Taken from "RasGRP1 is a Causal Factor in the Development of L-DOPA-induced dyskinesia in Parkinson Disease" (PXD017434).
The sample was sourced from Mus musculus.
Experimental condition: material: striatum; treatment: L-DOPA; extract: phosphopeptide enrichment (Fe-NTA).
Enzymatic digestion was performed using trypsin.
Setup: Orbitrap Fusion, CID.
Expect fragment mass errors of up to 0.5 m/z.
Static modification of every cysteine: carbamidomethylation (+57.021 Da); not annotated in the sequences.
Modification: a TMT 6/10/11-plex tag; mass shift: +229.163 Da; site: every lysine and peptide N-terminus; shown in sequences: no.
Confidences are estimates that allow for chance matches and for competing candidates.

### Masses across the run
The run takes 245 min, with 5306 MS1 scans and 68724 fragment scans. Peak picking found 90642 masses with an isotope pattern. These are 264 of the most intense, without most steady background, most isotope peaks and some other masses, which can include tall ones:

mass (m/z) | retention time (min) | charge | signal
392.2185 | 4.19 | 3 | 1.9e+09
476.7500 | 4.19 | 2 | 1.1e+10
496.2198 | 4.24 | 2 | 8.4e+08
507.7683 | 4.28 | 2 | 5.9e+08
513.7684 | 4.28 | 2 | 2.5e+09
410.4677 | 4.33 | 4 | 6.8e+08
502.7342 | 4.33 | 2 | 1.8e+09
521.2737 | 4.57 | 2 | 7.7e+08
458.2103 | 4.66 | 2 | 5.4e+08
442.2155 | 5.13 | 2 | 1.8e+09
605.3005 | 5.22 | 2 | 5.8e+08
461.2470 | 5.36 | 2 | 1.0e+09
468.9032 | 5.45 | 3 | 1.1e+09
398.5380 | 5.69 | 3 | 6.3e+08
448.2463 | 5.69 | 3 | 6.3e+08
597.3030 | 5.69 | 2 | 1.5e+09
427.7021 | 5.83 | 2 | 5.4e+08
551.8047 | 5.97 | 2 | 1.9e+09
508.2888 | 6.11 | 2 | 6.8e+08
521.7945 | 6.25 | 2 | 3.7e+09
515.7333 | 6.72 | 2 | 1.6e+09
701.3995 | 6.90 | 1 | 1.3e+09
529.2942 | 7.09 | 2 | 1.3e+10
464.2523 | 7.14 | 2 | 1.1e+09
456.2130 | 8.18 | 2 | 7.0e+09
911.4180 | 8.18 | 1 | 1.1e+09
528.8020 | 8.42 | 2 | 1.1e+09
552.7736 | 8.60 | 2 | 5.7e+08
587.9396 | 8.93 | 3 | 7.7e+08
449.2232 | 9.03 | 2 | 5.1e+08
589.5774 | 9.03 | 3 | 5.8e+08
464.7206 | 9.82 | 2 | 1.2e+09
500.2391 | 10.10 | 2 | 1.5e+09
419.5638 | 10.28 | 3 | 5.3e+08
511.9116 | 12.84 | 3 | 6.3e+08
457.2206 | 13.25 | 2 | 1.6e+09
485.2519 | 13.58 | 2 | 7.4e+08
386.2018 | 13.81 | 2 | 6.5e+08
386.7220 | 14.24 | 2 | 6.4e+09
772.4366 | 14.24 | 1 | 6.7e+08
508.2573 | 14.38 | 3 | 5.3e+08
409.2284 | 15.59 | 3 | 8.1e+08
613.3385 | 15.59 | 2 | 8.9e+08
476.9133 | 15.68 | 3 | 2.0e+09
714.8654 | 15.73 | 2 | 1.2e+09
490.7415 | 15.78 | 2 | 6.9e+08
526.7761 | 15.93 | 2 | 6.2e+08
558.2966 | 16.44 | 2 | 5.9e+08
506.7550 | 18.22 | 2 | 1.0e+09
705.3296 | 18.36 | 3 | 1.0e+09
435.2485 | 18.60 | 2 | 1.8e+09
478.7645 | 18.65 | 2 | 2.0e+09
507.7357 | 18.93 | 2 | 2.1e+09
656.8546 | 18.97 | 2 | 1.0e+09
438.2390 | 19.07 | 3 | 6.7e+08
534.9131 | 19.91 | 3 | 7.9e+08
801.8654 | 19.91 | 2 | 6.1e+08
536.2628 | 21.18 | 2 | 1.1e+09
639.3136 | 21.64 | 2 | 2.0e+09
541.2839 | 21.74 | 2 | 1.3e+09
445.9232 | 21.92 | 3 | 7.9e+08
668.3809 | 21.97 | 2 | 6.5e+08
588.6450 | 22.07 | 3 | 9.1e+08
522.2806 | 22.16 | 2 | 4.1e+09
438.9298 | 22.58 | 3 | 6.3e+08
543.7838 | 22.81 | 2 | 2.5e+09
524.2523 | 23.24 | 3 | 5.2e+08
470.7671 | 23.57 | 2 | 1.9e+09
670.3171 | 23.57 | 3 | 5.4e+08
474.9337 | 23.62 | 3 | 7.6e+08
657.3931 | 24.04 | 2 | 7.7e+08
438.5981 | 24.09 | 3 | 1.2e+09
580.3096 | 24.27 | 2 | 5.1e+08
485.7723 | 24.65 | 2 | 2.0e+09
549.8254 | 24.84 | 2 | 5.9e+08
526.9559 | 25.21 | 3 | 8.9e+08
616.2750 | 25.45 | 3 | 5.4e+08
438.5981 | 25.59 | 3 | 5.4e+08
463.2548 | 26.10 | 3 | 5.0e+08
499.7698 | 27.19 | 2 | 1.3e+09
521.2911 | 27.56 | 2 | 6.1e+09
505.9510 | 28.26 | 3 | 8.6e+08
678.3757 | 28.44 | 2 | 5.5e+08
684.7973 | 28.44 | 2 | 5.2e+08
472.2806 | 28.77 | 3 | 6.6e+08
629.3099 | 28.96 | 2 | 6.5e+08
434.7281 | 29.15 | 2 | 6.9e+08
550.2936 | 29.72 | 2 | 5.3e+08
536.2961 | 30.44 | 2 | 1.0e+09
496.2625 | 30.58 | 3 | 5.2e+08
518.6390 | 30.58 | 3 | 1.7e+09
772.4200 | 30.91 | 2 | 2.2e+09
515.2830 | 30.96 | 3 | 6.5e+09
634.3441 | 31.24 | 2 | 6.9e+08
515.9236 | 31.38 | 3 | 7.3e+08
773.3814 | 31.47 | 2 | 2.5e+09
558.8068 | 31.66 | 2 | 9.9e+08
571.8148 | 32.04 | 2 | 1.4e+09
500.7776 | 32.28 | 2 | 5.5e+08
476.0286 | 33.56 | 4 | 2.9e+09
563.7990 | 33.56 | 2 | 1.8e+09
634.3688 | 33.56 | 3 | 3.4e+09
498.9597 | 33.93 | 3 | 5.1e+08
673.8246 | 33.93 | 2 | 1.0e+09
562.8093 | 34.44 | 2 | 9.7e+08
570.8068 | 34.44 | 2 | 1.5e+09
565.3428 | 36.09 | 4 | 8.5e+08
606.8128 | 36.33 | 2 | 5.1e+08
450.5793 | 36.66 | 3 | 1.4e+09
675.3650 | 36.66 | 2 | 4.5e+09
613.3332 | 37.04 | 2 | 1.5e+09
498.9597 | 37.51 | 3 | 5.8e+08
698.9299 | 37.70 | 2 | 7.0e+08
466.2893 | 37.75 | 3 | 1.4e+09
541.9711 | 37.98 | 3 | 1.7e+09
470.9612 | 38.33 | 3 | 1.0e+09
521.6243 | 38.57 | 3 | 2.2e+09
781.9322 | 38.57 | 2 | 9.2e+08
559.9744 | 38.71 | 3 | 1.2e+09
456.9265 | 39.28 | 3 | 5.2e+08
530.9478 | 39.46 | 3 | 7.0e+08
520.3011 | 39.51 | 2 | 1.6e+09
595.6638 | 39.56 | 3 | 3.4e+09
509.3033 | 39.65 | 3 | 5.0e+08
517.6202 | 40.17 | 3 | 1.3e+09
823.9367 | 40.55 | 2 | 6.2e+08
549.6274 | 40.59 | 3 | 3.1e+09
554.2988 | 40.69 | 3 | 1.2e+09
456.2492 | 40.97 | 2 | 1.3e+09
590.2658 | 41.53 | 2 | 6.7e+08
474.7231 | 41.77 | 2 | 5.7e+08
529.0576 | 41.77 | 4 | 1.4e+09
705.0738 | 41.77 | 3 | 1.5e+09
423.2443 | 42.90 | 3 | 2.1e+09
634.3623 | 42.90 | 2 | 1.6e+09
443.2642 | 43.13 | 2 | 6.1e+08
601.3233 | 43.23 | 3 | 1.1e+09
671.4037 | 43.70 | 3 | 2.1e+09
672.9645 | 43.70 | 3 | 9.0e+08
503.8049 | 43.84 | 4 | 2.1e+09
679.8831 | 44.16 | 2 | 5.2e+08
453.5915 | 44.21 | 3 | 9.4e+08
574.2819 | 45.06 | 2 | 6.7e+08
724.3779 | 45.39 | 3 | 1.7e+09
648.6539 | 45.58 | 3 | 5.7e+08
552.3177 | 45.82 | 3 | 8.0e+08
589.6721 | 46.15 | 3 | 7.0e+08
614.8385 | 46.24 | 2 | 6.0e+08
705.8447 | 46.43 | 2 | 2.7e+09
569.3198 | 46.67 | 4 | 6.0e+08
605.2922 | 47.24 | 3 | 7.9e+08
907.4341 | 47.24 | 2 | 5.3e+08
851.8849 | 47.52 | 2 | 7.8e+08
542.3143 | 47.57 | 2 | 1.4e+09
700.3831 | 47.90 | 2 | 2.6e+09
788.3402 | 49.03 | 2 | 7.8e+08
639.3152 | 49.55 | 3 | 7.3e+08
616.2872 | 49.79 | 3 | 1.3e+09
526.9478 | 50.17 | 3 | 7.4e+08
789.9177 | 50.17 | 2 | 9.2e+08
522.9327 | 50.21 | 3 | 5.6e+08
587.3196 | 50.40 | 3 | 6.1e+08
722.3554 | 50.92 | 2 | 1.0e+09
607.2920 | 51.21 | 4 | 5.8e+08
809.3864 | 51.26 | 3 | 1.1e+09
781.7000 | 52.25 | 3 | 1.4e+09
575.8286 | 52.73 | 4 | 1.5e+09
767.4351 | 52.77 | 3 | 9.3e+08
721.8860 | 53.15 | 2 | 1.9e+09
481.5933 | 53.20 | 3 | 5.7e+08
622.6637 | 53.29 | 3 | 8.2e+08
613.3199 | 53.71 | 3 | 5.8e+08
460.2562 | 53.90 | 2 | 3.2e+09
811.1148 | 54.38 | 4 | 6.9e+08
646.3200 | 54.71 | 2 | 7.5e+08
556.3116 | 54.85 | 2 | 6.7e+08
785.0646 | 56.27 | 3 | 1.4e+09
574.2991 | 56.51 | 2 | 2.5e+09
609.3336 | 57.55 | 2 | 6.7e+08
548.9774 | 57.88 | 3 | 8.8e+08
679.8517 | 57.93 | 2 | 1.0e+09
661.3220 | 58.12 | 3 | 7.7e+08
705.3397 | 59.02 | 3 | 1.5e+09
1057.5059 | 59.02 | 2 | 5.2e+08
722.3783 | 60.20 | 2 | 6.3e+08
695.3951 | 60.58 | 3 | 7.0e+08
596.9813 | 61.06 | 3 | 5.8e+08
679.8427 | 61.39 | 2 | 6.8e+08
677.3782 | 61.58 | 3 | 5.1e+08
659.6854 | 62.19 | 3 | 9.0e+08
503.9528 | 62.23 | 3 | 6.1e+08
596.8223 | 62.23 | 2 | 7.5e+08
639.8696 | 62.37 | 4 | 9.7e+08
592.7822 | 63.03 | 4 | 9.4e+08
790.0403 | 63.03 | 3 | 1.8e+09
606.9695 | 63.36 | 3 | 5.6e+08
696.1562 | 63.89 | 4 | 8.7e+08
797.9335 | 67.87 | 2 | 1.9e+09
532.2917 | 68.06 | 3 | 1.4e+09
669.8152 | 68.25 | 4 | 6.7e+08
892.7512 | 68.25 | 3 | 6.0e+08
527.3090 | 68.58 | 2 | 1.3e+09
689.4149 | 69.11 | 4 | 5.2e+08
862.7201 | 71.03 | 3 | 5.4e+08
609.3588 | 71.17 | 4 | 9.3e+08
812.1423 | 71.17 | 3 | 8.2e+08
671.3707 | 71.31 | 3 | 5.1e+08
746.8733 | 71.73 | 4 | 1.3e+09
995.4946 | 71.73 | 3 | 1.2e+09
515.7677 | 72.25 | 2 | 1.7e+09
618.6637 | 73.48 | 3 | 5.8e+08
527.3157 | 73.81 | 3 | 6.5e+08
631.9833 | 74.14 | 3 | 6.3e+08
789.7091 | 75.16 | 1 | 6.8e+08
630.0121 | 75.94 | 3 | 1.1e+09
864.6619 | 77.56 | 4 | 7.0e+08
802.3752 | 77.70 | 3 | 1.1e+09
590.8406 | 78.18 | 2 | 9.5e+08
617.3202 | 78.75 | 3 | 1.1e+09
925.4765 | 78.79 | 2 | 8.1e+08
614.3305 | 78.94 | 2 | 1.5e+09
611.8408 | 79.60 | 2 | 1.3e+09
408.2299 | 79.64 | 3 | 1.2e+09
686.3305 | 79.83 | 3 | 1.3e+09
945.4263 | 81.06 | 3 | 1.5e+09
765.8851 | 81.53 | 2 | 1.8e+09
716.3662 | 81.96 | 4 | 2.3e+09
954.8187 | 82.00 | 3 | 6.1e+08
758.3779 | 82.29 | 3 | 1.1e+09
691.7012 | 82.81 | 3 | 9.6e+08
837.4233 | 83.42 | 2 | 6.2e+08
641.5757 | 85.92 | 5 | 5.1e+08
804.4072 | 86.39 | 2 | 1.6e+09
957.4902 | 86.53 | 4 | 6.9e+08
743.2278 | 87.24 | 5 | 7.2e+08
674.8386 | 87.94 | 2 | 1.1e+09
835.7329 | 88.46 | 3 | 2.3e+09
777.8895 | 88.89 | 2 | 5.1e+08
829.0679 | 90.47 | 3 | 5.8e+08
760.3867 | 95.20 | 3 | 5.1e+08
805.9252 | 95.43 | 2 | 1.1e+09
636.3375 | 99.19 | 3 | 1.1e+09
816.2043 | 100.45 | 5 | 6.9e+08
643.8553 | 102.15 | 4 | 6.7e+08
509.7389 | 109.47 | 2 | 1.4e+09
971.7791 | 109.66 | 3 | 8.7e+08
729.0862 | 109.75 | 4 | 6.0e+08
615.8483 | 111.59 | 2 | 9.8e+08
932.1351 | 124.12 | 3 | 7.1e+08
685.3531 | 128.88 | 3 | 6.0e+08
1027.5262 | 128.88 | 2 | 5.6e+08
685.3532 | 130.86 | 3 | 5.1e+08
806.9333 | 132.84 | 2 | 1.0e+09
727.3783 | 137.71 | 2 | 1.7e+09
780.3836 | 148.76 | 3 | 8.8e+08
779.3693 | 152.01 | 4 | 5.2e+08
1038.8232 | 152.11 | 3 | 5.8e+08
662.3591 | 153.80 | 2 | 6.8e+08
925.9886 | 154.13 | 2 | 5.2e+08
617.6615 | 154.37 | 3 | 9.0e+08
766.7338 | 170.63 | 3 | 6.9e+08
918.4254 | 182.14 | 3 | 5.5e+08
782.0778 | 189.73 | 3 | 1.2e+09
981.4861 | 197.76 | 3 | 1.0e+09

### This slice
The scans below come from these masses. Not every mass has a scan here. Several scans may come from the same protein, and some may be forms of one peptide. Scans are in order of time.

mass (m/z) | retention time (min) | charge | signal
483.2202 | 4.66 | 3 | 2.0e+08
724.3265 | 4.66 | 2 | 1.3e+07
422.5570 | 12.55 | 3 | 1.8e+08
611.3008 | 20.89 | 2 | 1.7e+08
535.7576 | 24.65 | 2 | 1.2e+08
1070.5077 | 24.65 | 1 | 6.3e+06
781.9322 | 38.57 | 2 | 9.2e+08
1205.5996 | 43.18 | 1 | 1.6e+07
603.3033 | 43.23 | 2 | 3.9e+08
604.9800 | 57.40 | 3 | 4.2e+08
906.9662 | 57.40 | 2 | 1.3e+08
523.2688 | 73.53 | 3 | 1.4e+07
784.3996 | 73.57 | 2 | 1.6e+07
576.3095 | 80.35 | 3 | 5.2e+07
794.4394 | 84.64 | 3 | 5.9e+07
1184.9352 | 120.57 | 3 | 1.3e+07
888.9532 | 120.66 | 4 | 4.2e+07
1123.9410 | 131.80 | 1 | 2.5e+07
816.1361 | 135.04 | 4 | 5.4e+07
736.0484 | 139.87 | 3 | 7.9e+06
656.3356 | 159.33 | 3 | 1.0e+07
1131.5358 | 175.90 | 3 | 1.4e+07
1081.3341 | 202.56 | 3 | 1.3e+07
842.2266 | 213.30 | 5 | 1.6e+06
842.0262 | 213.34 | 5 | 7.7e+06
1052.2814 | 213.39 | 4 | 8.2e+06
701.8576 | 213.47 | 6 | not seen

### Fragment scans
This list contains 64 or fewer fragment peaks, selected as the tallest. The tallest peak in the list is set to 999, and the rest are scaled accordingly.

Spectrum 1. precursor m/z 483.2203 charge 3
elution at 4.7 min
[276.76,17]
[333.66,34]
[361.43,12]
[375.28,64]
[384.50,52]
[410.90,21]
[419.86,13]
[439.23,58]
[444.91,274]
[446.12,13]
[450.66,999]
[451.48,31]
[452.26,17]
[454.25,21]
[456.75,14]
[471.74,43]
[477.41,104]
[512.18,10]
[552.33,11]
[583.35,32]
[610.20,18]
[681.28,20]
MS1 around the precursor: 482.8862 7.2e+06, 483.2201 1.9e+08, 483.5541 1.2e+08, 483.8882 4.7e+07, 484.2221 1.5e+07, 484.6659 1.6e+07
What each peak is: 681.28 -> y5 | 333.66 -> b4(2+) | 384.50 -> b5(2+) +T | 583.35 -> y5-H3PO4 | 375.28 -> b5-H2O(2+) | 410.90 -> b6-H2O(2+) | 454.25 -> b7-H3PO4(2+) | 450.66 -> p-H3PO4(3+) | 477.41 -> p-H2O(3+)
Plausible peptides: {"HANNTAS(+79.97)MHR": "high"}

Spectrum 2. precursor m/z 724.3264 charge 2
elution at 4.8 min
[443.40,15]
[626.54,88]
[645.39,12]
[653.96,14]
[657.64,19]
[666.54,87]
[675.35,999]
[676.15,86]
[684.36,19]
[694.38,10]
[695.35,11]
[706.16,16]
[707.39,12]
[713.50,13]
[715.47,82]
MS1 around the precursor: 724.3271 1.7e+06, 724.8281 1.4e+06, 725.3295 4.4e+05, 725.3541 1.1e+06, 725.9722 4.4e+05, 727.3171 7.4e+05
What each peak is: 666.54 -> b4 | 684.36 -> y6-H3PO4 | 675.35 -> p-H3PO4(2+) | 715.47 -> p-H2O(2+)
Plausible peptides: {"HANNTAS(+79.97)MHR": "very low", "HANNT(+79.97)ASMHR": "very low"}

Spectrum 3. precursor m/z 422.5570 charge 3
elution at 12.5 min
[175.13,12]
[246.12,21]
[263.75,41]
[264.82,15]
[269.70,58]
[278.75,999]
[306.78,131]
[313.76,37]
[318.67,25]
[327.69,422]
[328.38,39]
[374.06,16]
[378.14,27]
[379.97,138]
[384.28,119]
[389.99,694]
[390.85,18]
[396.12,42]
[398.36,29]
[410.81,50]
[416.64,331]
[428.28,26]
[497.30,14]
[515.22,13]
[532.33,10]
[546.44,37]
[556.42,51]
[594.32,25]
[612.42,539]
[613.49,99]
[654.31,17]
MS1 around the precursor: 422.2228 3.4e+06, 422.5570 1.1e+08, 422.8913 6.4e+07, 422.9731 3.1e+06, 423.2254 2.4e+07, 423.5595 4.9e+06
What each peak is: 428.28 -> y4 | 612.42 -> y6 +PS | 306.78 -> y6(2+) | 546.44 -> b8(2+) | 594.32 -> y6-H2O | 556.42 -> b3-H3PO4 | 278.75 -> b3-H3PO4(2+) | 410.81 -> b5-H2O(2+) | 327.69 -> b3(2+) or b4-H3PO4(2+) | 389.99 -> p-H3PO4(3+) | 416.64 -> p-H2O(3+) | 613.49 -> y6 iso1
Plausible peptides: {"RS(+79.97)TPSGPVR": "very low", "ARVPGS(+79.97)DVR": "very low"}

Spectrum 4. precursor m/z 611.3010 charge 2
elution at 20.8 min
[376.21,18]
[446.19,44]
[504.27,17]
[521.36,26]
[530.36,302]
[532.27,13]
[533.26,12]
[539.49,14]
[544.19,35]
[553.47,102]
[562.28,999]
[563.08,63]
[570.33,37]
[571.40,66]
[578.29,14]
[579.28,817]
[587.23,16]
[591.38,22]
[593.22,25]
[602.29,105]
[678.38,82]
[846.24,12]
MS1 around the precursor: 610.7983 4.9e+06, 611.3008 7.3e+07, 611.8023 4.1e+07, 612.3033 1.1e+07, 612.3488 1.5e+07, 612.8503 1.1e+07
What each peak is: 376.21 -> y1 +K | 504.27 -> y3 +GA | 591.38 -> y4 +S | 678.38 -> y5 +S | 544.19 -> b2 +M(+15.99)S(+79.97) | 446.19 -> b2-H3PO4 | 533.26 -> b3-H3PO4 | 562.28 -> p-H3PO4(2+) | 602.29 -> p-H2O(2+)
Plausible peptides: {"M(+15.99)S(+79.97)SSGAK": "high"}

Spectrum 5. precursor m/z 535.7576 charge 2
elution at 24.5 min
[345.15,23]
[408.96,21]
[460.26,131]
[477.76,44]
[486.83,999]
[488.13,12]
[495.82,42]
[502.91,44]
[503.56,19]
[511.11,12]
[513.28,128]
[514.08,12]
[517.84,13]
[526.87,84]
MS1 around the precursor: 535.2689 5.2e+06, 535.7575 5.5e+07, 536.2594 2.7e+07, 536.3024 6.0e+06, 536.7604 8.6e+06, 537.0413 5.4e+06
What each peak is: 460.26 -> y4 | 513.28 -> b3-H3PO4 | 486.83 -> p-H3PO4(2+) | 526.87 -> p-H2O(2+) | 514.08 -> b3-H3PO4 iso1
Plausible peptides: {"DVS(+79.97)PTSR": "fairly high"}

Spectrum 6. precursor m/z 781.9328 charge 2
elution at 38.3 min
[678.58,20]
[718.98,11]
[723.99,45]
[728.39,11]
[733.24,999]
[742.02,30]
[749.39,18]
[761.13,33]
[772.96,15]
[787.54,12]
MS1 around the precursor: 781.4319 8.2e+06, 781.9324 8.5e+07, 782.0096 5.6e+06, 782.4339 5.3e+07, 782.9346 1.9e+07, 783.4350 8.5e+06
What each peak is: 787.54 -> b3-H3PO4 | 733.24 -> p-H3PO4(2+)
Plausible peptides: {"KMS(+79.97)SSGAK": "low", "KMSSS(+79.97)GAK": "very low", "KMSS(+79.97)SGAK": "very low"}

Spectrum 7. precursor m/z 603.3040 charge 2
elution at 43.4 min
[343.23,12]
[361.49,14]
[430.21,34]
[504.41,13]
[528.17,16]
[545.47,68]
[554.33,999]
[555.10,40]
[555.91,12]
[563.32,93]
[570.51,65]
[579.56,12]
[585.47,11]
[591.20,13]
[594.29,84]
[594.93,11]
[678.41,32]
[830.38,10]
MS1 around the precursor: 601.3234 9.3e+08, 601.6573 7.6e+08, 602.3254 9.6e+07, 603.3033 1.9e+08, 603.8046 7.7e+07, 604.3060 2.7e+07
What each peak is: 504.41 -> y3 +GAK | 678.41 -> y5 +SS | 830.38 -> b6 | 430.21 -> b2-H3PO4 | 554.33 -> p-H3PO4(2+) | 594.29 -> p-H2O(2+)
Plausible peptides: {"MS(+79.97)SSGAK": "high"}

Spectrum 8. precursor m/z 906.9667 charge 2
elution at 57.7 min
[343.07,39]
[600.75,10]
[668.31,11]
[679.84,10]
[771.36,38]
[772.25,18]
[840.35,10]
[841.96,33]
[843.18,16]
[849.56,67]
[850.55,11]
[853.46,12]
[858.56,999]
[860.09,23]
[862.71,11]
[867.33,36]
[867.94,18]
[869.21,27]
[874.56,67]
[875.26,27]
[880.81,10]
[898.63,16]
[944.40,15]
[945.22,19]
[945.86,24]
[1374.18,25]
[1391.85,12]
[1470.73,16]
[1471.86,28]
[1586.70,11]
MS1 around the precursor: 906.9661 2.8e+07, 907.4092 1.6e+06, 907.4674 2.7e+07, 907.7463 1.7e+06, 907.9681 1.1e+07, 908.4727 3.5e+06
What each peak is: 343.07 -> y3 +APR | 869.21 -> b3 +KS(+79.97)D | 1470.73 -> b10 | 771.36 -> b3-H3PO4 | 772.25 -> b3-H3PO4 iso1
Plausible peptides: {"KS(+79.97)DAGISSADAPR": "medium", "KSDAGISS(+79.97)ADAPR": "very low", "KSDAGIS(+79.97)SADAPR": "very low"}

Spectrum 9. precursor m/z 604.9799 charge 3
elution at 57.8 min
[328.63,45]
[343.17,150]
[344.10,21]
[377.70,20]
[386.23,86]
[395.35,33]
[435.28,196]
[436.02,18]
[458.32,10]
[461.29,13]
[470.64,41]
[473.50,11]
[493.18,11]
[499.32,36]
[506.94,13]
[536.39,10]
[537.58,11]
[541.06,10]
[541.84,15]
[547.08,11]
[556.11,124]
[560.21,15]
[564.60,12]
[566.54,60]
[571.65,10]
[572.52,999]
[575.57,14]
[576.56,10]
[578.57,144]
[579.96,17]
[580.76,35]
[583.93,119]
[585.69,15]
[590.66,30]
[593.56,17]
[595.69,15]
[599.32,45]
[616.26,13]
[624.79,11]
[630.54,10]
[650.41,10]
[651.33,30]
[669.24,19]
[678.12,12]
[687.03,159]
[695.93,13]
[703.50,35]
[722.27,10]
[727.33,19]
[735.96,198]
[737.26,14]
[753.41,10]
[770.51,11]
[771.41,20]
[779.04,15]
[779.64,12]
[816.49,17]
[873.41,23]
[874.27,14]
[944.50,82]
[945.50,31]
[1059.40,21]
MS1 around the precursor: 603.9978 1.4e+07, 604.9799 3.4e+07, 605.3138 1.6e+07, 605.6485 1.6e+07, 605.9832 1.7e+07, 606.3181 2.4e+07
What each peak is: 343.17 -> y3 +APR | 703.50 -> y7 | 873.41 -> y9 +GI | 944.50 -> y10 +A | 1059.40 -> y11 +D | 435.28 -> b3(2+) +KS(+79.97)D | 470.64 -> b4(2+) +A | 499.32 -> b5(2+) +G | 556.11 -> b6(2+) +I | 735.96 -> b10(2+) | 328.63 -> b2-H3PO4(2+) | 386.23 -> b3-H3PO4(2+) | 687.03 -> b10-H3PO4(2+) | 572.52 -> p-H3PO4(3+) | 874.27 -> y9 iso1 | 945.50 -> y10 iso1
Plausible peptides: {"KS(+79.97)DAGISSADAPR": "high"}

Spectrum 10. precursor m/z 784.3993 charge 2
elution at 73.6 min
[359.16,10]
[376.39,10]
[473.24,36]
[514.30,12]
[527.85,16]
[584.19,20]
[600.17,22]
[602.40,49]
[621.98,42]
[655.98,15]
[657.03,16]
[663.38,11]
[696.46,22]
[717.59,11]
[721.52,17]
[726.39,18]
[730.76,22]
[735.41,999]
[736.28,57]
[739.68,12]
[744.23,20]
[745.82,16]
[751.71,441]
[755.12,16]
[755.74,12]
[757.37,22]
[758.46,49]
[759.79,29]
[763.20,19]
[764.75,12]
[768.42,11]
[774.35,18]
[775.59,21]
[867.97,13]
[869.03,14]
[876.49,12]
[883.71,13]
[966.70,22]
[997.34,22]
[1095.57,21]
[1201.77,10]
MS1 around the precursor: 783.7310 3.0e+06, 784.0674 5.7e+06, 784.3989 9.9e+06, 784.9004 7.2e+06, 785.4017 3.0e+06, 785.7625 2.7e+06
What each peak is: 473.24 -> y2 +PK | 602.40 -> y3 +E | 1095.57 -> b7 | 757.37 -> y5-NH3 | 696.46 -> b4-H3PO4 | 997.34 -> b7-H3PO4 | 735.41 -> p-H3PO4(2+) | 775.59 -> p-H2O(2+)
Plausible peptides: {"HFIS(+79.97)GDEPK": "high"}

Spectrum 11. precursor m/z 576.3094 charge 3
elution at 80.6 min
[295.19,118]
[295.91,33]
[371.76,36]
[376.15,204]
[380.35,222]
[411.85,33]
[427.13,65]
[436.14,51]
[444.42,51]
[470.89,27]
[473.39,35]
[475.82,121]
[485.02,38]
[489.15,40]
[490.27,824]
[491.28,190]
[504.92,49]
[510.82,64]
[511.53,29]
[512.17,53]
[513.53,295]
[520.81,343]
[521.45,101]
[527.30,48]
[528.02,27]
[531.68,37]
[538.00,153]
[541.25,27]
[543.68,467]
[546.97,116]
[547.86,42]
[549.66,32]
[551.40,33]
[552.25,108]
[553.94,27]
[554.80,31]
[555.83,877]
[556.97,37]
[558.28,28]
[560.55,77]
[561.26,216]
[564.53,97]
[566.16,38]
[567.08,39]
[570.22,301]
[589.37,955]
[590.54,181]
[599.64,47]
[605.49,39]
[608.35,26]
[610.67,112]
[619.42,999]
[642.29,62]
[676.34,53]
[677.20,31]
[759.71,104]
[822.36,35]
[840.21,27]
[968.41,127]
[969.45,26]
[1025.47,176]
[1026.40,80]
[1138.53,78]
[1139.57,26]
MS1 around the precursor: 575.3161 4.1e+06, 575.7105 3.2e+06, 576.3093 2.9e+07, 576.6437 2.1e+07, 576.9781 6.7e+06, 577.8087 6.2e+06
What each peak is: 376.15 -> y1 +K | 490.27 -> y2 +N | 589.37 -> y3 +V | 295.19 -> y3(2+) | 380.35 -> y5(2+) +GI | 444.42 -> y6(2+) +Q | 642.29 -> b4 | 968.41 -> b7 +PTQ | 1025.47 -> b8 +G | 513.53 -> b8(2+) | 1138.53 -> b9 +I | 619.42 -> b10(2+) +V | 676.34 -> b11(2+) +N | 822.36 -> b6-H2O | 371.76 -> b6-H3PO4(2+) | 475.82 -> b7-H2O(2+) | 520.81 -> b9-H3PO4(2+) | 561.26 -> b9-H2O(2+) or b9-NH3(2+) | 543.68 -> p-H3PO4(3+) | 491.28 -> y2 iso1 | 590.54 -> y3 iso1 | 969.45 -> b7 iso1 | 1026.40 -> b8 iso1
Plausible peptides: {"TGSS(+79.97)PTQGIVNK": "medium", "TGS(+79.97)SPTQGIVNK": "very low", "T(+79.97)GSSPTQGIVNK": "very low"}

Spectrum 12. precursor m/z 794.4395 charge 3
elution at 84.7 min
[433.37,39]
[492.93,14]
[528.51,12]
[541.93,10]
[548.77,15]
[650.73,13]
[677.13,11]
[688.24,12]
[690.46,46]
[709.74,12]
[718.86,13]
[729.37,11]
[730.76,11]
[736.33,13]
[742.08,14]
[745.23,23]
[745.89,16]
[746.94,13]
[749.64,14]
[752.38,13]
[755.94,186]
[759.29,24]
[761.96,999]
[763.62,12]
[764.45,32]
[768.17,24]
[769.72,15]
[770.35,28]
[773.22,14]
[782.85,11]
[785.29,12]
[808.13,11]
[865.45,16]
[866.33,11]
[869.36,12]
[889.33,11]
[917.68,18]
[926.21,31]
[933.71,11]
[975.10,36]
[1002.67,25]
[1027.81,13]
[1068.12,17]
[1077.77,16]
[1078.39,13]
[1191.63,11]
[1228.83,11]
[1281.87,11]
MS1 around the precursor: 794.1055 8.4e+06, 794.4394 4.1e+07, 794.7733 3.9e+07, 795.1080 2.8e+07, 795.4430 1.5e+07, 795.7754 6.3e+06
What each peak is: 433.37 -> y2 +GK | 764.45 -> y5 +SED | 1002.67 -> y7 +HT | 690.46 -> b8(2+) | 759.29 -> b9(2+) +H | 975.10 -> b13(2+) | 926.21 -> b13-H3PO4(2+) | 761.96 -> p-H3PO4(3+)
Plausible peptides: {"GTQKS(+79.97)IIIHTSEDGK": "medium", "GT(+79.97)QKSIIIHTSEDGK": "very low"}

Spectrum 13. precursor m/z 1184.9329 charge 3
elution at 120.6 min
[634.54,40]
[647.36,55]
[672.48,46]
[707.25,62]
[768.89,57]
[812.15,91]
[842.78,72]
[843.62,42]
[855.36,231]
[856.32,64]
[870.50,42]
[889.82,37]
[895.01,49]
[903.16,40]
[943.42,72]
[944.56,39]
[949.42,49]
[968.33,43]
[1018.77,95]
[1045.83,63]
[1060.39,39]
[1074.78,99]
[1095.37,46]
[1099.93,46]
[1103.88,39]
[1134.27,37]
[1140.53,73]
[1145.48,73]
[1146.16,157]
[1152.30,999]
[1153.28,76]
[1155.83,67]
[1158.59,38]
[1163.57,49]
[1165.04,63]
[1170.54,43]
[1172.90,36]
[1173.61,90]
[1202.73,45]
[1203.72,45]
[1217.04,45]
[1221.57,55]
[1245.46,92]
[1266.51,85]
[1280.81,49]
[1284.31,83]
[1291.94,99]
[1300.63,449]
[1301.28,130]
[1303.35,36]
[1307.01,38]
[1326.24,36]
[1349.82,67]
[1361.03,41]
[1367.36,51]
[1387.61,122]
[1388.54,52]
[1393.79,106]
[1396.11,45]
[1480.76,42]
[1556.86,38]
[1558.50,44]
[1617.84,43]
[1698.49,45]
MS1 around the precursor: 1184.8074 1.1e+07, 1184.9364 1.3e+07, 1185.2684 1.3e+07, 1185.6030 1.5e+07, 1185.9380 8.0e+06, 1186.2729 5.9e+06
What each peak is: 634.54 -> y3 +EEK | 949.42 -> y6 +GEE | 1145.48 -> y8 +PV | 1202.73 -> y9 +G | 1387.61 -> y11 +GQ | 1617.84 -> y13 +TE | 1300.63 -> y20(2+) | 672.48 -> b4 | 1018.77 -> b14(2+) | 1291.94 -> y20-H2O(2+) | 1556.86 -> y25-H3PO4(2+) | 855.36 -> b6-H3PO4 | 1074.78 -> b15-H2O(2+) | 1155.83 -> b18-H3PO4(2+) | 1152.30 -> p-H3PO4(3+) | 856.32 -> b6-H3PO4 iso1 | 1388.54 -> y11 iso1
Plausible peptides: {"LTVENS(+79.97)PKQETGITEGQGPVGEEEEK": "fairly high"}

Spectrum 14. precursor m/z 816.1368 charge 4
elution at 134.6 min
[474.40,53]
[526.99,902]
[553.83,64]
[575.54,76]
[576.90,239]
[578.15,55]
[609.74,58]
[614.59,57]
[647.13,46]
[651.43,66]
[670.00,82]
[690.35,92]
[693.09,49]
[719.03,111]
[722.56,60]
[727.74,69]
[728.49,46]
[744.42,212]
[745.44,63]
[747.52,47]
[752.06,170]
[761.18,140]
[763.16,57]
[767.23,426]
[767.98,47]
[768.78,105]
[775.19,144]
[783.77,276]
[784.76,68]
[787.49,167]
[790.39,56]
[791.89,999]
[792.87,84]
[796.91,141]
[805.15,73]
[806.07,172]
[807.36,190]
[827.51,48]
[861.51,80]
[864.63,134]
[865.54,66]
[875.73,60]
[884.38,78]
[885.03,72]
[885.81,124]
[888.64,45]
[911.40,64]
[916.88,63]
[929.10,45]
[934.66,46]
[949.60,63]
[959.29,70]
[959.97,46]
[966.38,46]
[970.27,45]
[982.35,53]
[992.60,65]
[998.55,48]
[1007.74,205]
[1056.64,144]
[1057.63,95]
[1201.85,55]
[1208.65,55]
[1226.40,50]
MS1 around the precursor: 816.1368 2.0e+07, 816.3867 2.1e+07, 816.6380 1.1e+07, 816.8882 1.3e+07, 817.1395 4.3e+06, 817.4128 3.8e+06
What each peak is: -
Plausible peptides: no reliable match

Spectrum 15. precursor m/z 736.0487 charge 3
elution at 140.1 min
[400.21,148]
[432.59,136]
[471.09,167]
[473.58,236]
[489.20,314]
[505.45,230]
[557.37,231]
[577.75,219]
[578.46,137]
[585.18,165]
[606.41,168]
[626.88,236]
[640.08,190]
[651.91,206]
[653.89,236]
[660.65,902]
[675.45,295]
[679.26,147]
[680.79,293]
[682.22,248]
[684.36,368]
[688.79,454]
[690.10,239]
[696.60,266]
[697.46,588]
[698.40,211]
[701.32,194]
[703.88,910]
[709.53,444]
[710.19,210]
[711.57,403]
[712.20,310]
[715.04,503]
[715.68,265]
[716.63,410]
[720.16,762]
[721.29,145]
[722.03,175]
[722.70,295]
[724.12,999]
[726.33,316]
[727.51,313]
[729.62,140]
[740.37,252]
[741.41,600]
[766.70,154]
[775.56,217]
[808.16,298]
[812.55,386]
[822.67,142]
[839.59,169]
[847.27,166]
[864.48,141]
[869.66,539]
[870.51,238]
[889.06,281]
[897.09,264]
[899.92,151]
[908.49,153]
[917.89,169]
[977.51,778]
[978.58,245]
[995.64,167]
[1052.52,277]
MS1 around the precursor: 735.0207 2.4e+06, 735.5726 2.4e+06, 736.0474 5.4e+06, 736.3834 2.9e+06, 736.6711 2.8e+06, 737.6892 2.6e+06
What each peak is: 557.37 -> y5 | 741.41 -> y7 +PS | 812.55 -> y8 +A | 869.66 -> y9 +G | 606.41 -> y13(2+) | 995.64 -> b7 | 1052.52 -> b8 +G | 864.48 -> b6-H2O | 660.65 -> b11-H2O(2+) | 684.36 -> b13-H3PO4(2+) | 703.88 -> p-H3PO4(3+) | 870.51 -> y9 iso1
Plausible peptides: {"VLS(+79.97)ADSLGPTSGAPSPAITR": "low", "VLSADS(+79.97)LGPTSGAPSPAITR": "low"}

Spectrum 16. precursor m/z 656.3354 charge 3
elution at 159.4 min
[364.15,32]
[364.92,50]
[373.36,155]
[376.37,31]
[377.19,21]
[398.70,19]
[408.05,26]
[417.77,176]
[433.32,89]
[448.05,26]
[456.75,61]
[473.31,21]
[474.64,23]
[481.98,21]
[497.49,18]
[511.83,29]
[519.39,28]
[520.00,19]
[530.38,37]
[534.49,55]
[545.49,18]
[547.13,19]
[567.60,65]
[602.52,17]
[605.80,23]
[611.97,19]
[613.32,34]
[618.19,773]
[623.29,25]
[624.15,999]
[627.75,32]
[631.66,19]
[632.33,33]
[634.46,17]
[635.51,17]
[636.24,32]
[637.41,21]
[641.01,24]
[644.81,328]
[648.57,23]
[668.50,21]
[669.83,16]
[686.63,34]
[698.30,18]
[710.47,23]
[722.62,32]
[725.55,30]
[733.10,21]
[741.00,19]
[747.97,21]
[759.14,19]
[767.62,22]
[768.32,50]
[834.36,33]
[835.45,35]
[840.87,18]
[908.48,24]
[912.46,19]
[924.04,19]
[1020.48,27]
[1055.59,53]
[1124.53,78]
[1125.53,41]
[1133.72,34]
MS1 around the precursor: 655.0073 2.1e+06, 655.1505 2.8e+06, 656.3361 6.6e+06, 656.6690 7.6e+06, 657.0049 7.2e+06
What each peak is: -
Plausible peptides: no reliable match

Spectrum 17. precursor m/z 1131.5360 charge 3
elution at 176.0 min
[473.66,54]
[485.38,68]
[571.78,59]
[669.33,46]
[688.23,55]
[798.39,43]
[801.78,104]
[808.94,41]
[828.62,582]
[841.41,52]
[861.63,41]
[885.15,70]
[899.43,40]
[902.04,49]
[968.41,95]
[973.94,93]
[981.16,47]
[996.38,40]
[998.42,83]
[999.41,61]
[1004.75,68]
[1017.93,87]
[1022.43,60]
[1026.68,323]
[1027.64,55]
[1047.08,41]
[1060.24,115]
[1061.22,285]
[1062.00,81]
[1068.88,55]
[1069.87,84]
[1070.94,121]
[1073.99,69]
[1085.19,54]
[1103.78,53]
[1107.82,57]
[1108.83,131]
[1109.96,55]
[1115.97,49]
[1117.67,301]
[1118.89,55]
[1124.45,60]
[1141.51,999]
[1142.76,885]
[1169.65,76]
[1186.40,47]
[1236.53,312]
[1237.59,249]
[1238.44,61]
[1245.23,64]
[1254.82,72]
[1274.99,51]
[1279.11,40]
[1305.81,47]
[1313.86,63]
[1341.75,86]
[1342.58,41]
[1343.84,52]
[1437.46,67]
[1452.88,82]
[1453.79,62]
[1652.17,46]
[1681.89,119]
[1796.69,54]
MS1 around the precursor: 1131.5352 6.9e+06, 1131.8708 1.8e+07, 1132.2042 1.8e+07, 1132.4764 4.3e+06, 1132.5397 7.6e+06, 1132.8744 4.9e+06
What each peak is: 828.62 -> y7 | 1141.51 -> y10 +PSE | 1254.82 -> y11 +L | 1341.75 -> y12 +S | 1186.40 -> y21(2+) | 1022.43 -> b7 | 1452.88 -> b11 | 1026.68 -> b16(2+) | 1070.94 -> y19-NH3(2+) | 485.38 -> b3-H3PO4 | 1004.75 -> b7-H2O | 1305.81 -> b10-H2O | 1017.93 -> b16-H2O(2+) | 1061.22 -> b17-H2O(2+) | 1117.67 -> b18-H2O(2+) | 1169.65 -> b20-H3PO4(2+) | 1069.87 -> b17(2+) or y19-H2O(2+) | 1236.53 -> y22(2+) or b9 | 1342.58 -> y12 iso1 | 1453.79 -> b11 iso1
Plausible peptides: {"ATT(+79.97)PQLTDVSEDLDQQSLPSEPEEALNR": "low", "ATTPQLT(+79.97)DVSEDLDQQSLPSEPEEALNR": "very low", "AT(+79.97)TPQLTDVSEDLDQQSLPSEPEEALNR": "very low", "ATTPQLTDVS(+79.97)EDLDQQSLPSEPEEALNR": "very low"}

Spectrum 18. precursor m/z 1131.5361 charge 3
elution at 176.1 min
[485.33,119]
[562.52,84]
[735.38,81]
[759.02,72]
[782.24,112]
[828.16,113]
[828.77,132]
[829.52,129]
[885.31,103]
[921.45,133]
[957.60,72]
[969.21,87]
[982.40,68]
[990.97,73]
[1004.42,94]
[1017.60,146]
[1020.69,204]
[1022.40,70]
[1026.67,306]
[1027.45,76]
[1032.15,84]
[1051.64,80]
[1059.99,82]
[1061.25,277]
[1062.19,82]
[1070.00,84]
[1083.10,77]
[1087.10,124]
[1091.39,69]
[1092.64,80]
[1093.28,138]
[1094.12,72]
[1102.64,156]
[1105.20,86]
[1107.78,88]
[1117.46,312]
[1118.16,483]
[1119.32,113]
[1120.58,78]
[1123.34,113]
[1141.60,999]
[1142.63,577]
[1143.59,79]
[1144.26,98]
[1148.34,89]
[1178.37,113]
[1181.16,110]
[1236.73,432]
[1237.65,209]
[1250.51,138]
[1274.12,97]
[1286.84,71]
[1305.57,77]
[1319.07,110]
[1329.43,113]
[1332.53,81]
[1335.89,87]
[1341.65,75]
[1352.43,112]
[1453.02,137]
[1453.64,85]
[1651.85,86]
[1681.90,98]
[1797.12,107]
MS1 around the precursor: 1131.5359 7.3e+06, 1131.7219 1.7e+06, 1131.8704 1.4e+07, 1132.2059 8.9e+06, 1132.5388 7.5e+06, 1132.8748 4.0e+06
What each peak is: 957.60 -> y8 | 1141.60 -> y10 +PS | 1341.65 -> y12 +SL | 921.45 -> b6 | 1022.40 -> b7 +T | 1026.67 -> b16(2+) | 485.33 -> b3-H3PO4 | 1120.58 -> b8-NH3 | 1305.57 -> b10-H2O | 1017.60 -> b16-H2O(2+) | 1061.25 -> b17-H2O(2+) | 1117.46 -> b18-H2O(2+) | 1274.12 -> b21-H2O(2+) | 735.38 -> y13(2+) or b12-H3PO4(2+) | 1070.00 -> b17(2+) or y19-H2O(2+) | 1236.73 -> b9 or y22(2+) | 1142.63 -> y10 iso1
Plausible peptides: {"ATT(+79.97)PQLTDVSEDLDQQSLPSEPEEALNR": "medium", "AT(+79.97)TPQLTDVSEDLDQQSLPSEPEEALNR": "very low"}

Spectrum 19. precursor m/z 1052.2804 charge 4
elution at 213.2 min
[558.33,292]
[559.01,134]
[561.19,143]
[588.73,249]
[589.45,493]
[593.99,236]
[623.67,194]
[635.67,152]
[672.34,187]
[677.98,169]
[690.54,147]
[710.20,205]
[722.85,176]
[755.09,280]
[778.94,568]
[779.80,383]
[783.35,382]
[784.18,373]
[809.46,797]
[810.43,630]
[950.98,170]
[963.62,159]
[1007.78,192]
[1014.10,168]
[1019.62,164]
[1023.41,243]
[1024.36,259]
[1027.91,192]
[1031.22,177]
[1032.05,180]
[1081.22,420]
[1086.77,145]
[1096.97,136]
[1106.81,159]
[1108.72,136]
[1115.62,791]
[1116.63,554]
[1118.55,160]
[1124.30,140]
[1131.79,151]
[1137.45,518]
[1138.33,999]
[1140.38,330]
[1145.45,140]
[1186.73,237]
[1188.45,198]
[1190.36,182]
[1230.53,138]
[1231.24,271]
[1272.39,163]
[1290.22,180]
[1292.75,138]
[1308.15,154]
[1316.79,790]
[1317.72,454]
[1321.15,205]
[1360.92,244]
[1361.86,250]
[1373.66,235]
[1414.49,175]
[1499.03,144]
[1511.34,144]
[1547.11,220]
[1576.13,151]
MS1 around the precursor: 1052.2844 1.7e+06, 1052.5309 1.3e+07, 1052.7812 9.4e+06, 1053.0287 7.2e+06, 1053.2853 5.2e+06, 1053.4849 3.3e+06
What each peak is: 690.54 -> y4 | 1115.62 -> y9 | 558.33 -> y9(2+) | 1186.73 -> y10 +A | 593.99 -> y10(2+) | 677.98 -> y12(2+) +PA | 755.09 -> y14(2+) +PG | 1137.45 -> y21(2+) | 1230.53 -> y23(2+) +SV | 1316.79 -> y25(2+) +N(+0.98)G | 809.46 -> b5 | 963.62 -> b7 +PG | 1360.92 -> b11 | 1321.15 -> b23(2+) | 1032.05 -> y20-H3PO4(2+) | 1272.39 -> b23-H3PO4(2+) | 1081.22 -> y20(2+) or b19(2+) | 1027.91 -> p-H3PO4(4+) | 1116.63 -> y9 iso1 | 1361.86 -> b11 iso1
Plausible peptides: {"FFVSVPGNVLATLN(+0.98)GSVLDS(+79.97)PSEGPGPAAPAADAEGQK": "medium", "FFVSVPGN(+0.98)VLATLNGSVLDS(+79.97)PSEGPGPAAPAADAEGQK": "very low"}

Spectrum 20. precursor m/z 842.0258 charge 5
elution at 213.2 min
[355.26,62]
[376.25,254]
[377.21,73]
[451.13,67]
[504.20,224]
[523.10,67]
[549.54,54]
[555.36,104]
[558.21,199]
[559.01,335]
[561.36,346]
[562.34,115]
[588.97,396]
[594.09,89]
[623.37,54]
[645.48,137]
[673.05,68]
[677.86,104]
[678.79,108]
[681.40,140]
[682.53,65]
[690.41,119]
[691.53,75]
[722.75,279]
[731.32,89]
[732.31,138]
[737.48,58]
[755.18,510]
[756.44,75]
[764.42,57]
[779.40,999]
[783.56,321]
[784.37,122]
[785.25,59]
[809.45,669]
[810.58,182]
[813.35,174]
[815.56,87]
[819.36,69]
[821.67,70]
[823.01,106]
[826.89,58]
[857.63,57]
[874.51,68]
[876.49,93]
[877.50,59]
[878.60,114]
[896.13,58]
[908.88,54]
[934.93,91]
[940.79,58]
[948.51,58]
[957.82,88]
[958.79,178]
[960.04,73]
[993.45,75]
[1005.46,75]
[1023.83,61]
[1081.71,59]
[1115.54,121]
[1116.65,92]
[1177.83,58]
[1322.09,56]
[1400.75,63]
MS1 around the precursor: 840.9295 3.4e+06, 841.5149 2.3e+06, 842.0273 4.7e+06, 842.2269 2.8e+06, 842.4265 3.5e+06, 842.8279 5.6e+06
What each peak is: 376.25 -> y1 +K | 504.20 -> y2 +Q | 561.36 -> y3 +G | 690.41 -> y4 +E | 876.49 -> y6 +DA | 1115.54 -> y9 +PAA | 558.21 -> y9(2+) | 594.09 -> y10(2+) +A | 677.86 -> y12(2+) +PA | 755.18 -> y14(2+) +PG | 783.56 -> y15(2+) +G | 623.37 -> b3 +FFV | 809.45 -> b5 +SV | 588.97 -> b9(2+) | 645.48 -> b10(2+) +L | 878.60 -> a6 | 562.34 -> y3 iso1 | 810.58 -> b5 iso1 | 877.50 -> y6 iso1 | 1116.65 -> y9 iso1
Plausible peptides: {"FFVSVPGNVLATLN(+0.98)GSVLDSPS(+79.97)EGPGPAAPAADAEGQK": "low", "FFVSVPGN(+0.98)VLATLNGSVLDSPS(+79.97)EGPGPAAPAADAEGQK": "very low", "FFVSVPGNVLATLNGSVLDS(+79.97)PSEGPGPAAPAADAEGQK isolated at M+1": "very low"}

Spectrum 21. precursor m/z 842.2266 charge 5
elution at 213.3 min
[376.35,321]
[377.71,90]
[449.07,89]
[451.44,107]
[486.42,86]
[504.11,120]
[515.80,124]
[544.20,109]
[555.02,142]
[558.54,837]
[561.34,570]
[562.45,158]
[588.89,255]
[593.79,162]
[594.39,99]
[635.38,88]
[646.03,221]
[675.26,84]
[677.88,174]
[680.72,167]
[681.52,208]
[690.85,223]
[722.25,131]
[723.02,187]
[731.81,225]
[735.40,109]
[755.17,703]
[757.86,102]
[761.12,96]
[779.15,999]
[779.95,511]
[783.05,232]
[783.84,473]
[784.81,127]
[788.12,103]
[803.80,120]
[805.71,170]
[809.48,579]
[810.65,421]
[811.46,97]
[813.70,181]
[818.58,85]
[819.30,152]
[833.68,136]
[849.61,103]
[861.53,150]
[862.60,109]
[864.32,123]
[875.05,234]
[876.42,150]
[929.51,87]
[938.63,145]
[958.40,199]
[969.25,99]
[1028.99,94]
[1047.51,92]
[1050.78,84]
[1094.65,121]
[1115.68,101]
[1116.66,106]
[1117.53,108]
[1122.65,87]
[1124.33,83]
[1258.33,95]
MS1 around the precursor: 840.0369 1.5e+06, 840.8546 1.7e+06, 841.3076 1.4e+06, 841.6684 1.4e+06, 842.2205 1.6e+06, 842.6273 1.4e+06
What each peak is: 376.35 -> y1 +K | 561.34 -> y3 +GQ | 876.42 -> y6 +DAE | 1115.68 -> y9 +PAA | 558.54 -> y9(2+) | 755.17 -> y14(2+) | 783.84 -> y15(2+) +G | 809.48 -> b5 | 486.42 -> y2-H2O | 929.51 -> y7-H2O | 562.45 -> y3 iso1
Plausible peptides: {"FFVSVPGNVLATLN(+0.98)GSVLDSPS(+79.97)EGPGPAAPAADAEGQK isolated at M+1": "medium", "FFVSVPGN(+0.98)VLATLNGSVLDSPS(+79.97)EGPGPAAPAADAEGQK isolated at M+1": "very low", "FFVSVPGNVLATLNGSVLDS(+79.97)PSEGPGPAAPAADAEGQK isolated at M+2": "very low"}

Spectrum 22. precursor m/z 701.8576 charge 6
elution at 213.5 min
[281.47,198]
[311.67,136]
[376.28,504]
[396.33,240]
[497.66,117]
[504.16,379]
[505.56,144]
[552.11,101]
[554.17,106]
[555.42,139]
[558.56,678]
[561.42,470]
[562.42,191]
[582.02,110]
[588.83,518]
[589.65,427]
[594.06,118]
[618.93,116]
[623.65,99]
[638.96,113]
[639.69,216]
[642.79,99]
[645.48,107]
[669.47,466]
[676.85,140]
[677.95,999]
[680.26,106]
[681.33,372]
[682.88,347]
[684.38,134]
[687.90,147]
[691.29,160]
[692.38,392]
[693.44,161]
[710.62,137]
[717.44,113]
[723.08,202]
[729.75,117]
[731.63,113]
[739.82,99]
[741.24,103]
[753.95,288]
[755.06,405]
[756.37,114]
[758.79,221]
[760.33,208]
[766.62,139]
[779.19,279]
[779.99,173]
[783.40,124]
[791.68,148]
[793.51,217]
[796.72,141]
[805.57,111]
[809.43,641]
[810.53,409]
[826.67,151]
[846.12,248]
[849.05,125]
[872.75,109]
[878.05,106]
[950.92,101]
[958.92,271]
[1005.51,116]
What each peak is: 376.28 -> y1 +K | 504.16 -> y2 +Q | 561.42 -> y3 +G | 558.56 -> y9(2+) | 677.95 -> y12(2+) +PAA | 755.06 -> y14(2+) +PG | 809.43 -> b5 | 692.38 -> b4-H2O | 562.42 -> y3 iso1 | 693.44 -> b4-H2O iso1 | 810.53 -> b5 iso1
Plausible peptides: {"FFVSVPGNVLATLN(+0.98)GS(+79.97)VLDSPSEGPGPAAPAADAEGQK": "very low", "FFVSVPGNVLATLNGSVLDS(+79.97)PSEGPGPAAPAADAEGQK isolated at M+1": "very low", "FFVSVPGNVLATLNGS(+79.97)VLDSPSEGPGPAAPAADAEGQK isolated at M+1": "very low"}

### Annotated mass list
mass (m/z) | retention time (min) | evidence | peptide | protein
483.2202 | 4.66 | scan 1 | HANNTAS(+79.97)MHR | Cnr1
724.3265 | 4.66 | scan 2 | HANNTAS(+79.97)MHR (only a guess) | Cnr1, if the peptide is right
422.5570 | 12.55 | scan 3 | RS(+79.97)TPSGPVR (only a guess) | Rbmxl1, if the peptide is right
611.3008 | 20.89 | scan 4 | M(+15.99)S(+79.97)SSGAK | Cnp
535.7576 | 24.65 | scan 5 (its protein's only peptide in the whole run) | DVS(+79.97)PTSR | Cttnbp2 (rests on one peptide)
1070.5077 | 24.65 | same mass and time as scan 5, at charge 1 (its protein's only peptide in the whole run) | DVS(+79.97)PTSR | Cttnbp2 (rests on one peptide)
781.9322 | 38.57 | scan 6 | KMS(+79.97)SSGAK (only a guess) | Cnp, if the peptide is right
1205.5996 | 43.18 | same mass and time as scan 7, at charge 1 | MS(+79.97)SSGAK | Cnp
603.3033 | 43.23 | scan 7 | MS(+79.97)SSGAK | Cnp
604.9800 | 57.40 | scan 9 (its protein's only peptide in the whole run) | KS(+79.97)DAGISSADAPR | Lingo1 (rests on one peptide)
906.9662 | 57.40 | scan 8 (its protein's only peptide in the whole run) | KS(+79.97)DAGISSADAPR (site uncertain) | Lingo1 (rests on one peptide)
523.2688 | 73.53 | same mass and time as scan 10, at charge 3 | HFIS(+79.97)GDEPK | Cnp
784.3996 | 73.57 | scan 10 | HFIS(+79.97)GDEPK | Cnp
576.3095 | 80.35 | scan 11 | TGSS(+79.97)PTQGIVNK (site uncertain) | Mapk8ip3
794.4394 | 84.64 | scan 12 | GTQKS(+79.97)IIIHTSEDGK (site uncertain) | Cnr1
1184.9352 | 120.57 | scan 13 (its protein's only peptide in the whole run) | LTVENS(+79.97)PKQETGITEGQGPVGEEEEK | Denr (rests on one peptide)
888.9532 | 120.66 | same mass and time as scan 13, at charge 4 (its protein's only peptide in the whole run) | LTVENS(+79.97)PKQETGITEGQGPVGEEEEK | Denr (rests on one peptide)
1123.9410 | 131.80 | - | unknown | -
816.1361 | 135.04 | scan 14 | unknown | -
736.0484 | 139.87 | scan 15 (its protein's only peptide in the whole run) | VLS(+79.97)ADSLGPTSGAPSPAITR (site uncertain) | Prr36 (rests on one peptide)
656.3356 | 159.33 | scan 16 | unknown | -
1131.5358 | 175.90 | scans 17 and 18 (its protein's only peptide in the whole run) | ATT(+79.97)PQLTDVSEDLDQQSLPSEPEEALNR (site uncertain) | Retreg2 (rests on one peptide)
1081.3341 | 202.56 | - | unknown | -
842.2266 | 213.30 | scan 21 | FFVSVPGNVLATLN(+0.98)GSVLDSPS(+79.97)EGPGPAAPAADAEGQK isolated at M+1 (modification uncertain) | Mapk8ip3
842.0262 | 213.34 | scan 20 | FFVSVPGNVLATLN(+0.98)GSVLDSPS(+79.97)EGPGPAAPAADAEGQK (modification uncertain) | Mapk8ip3
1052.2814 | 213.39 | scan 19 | FFVSVPGNVLATLN(+0.98)GSVLDS(+79.97)PSEGPGPAAPAADAEGQK (uncertain) | Mapk8ip3
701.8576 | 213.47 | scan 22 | FFVSVPGNVLATLN(+0.98)GS(+79.97)VLDSPSEGPGPAAPAADAEGQK (only a guess) | Mapk8ip3, if the peptide is right

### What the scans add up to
- Scans 1 and 12: 2 peptides of Cannabinoid receptor 1 (Cnr1, P47746). These scans cover residues 313-327 and 436-445 of its 473 residues. Scan 2 may belong here too.
- Scans 4, 7 and 10: 2 peptides of 2',3'-cyclic-nucleotide 3'-phosphodiesterase (Cnp, P16330). These scans cover residues 21-27 and 224-232 of its 420 residues. Scan 6 may belong here too.
- Scans 11, 19, 20 and 21: 2 peptides of C-Jun-amino-terminal kinase-interacting protein 3 (Mapk8ip3, Q9ESN9). These scans cover residues 363-374 and 1242-1279 of its 1337 residues. Scan 22 may belong here too.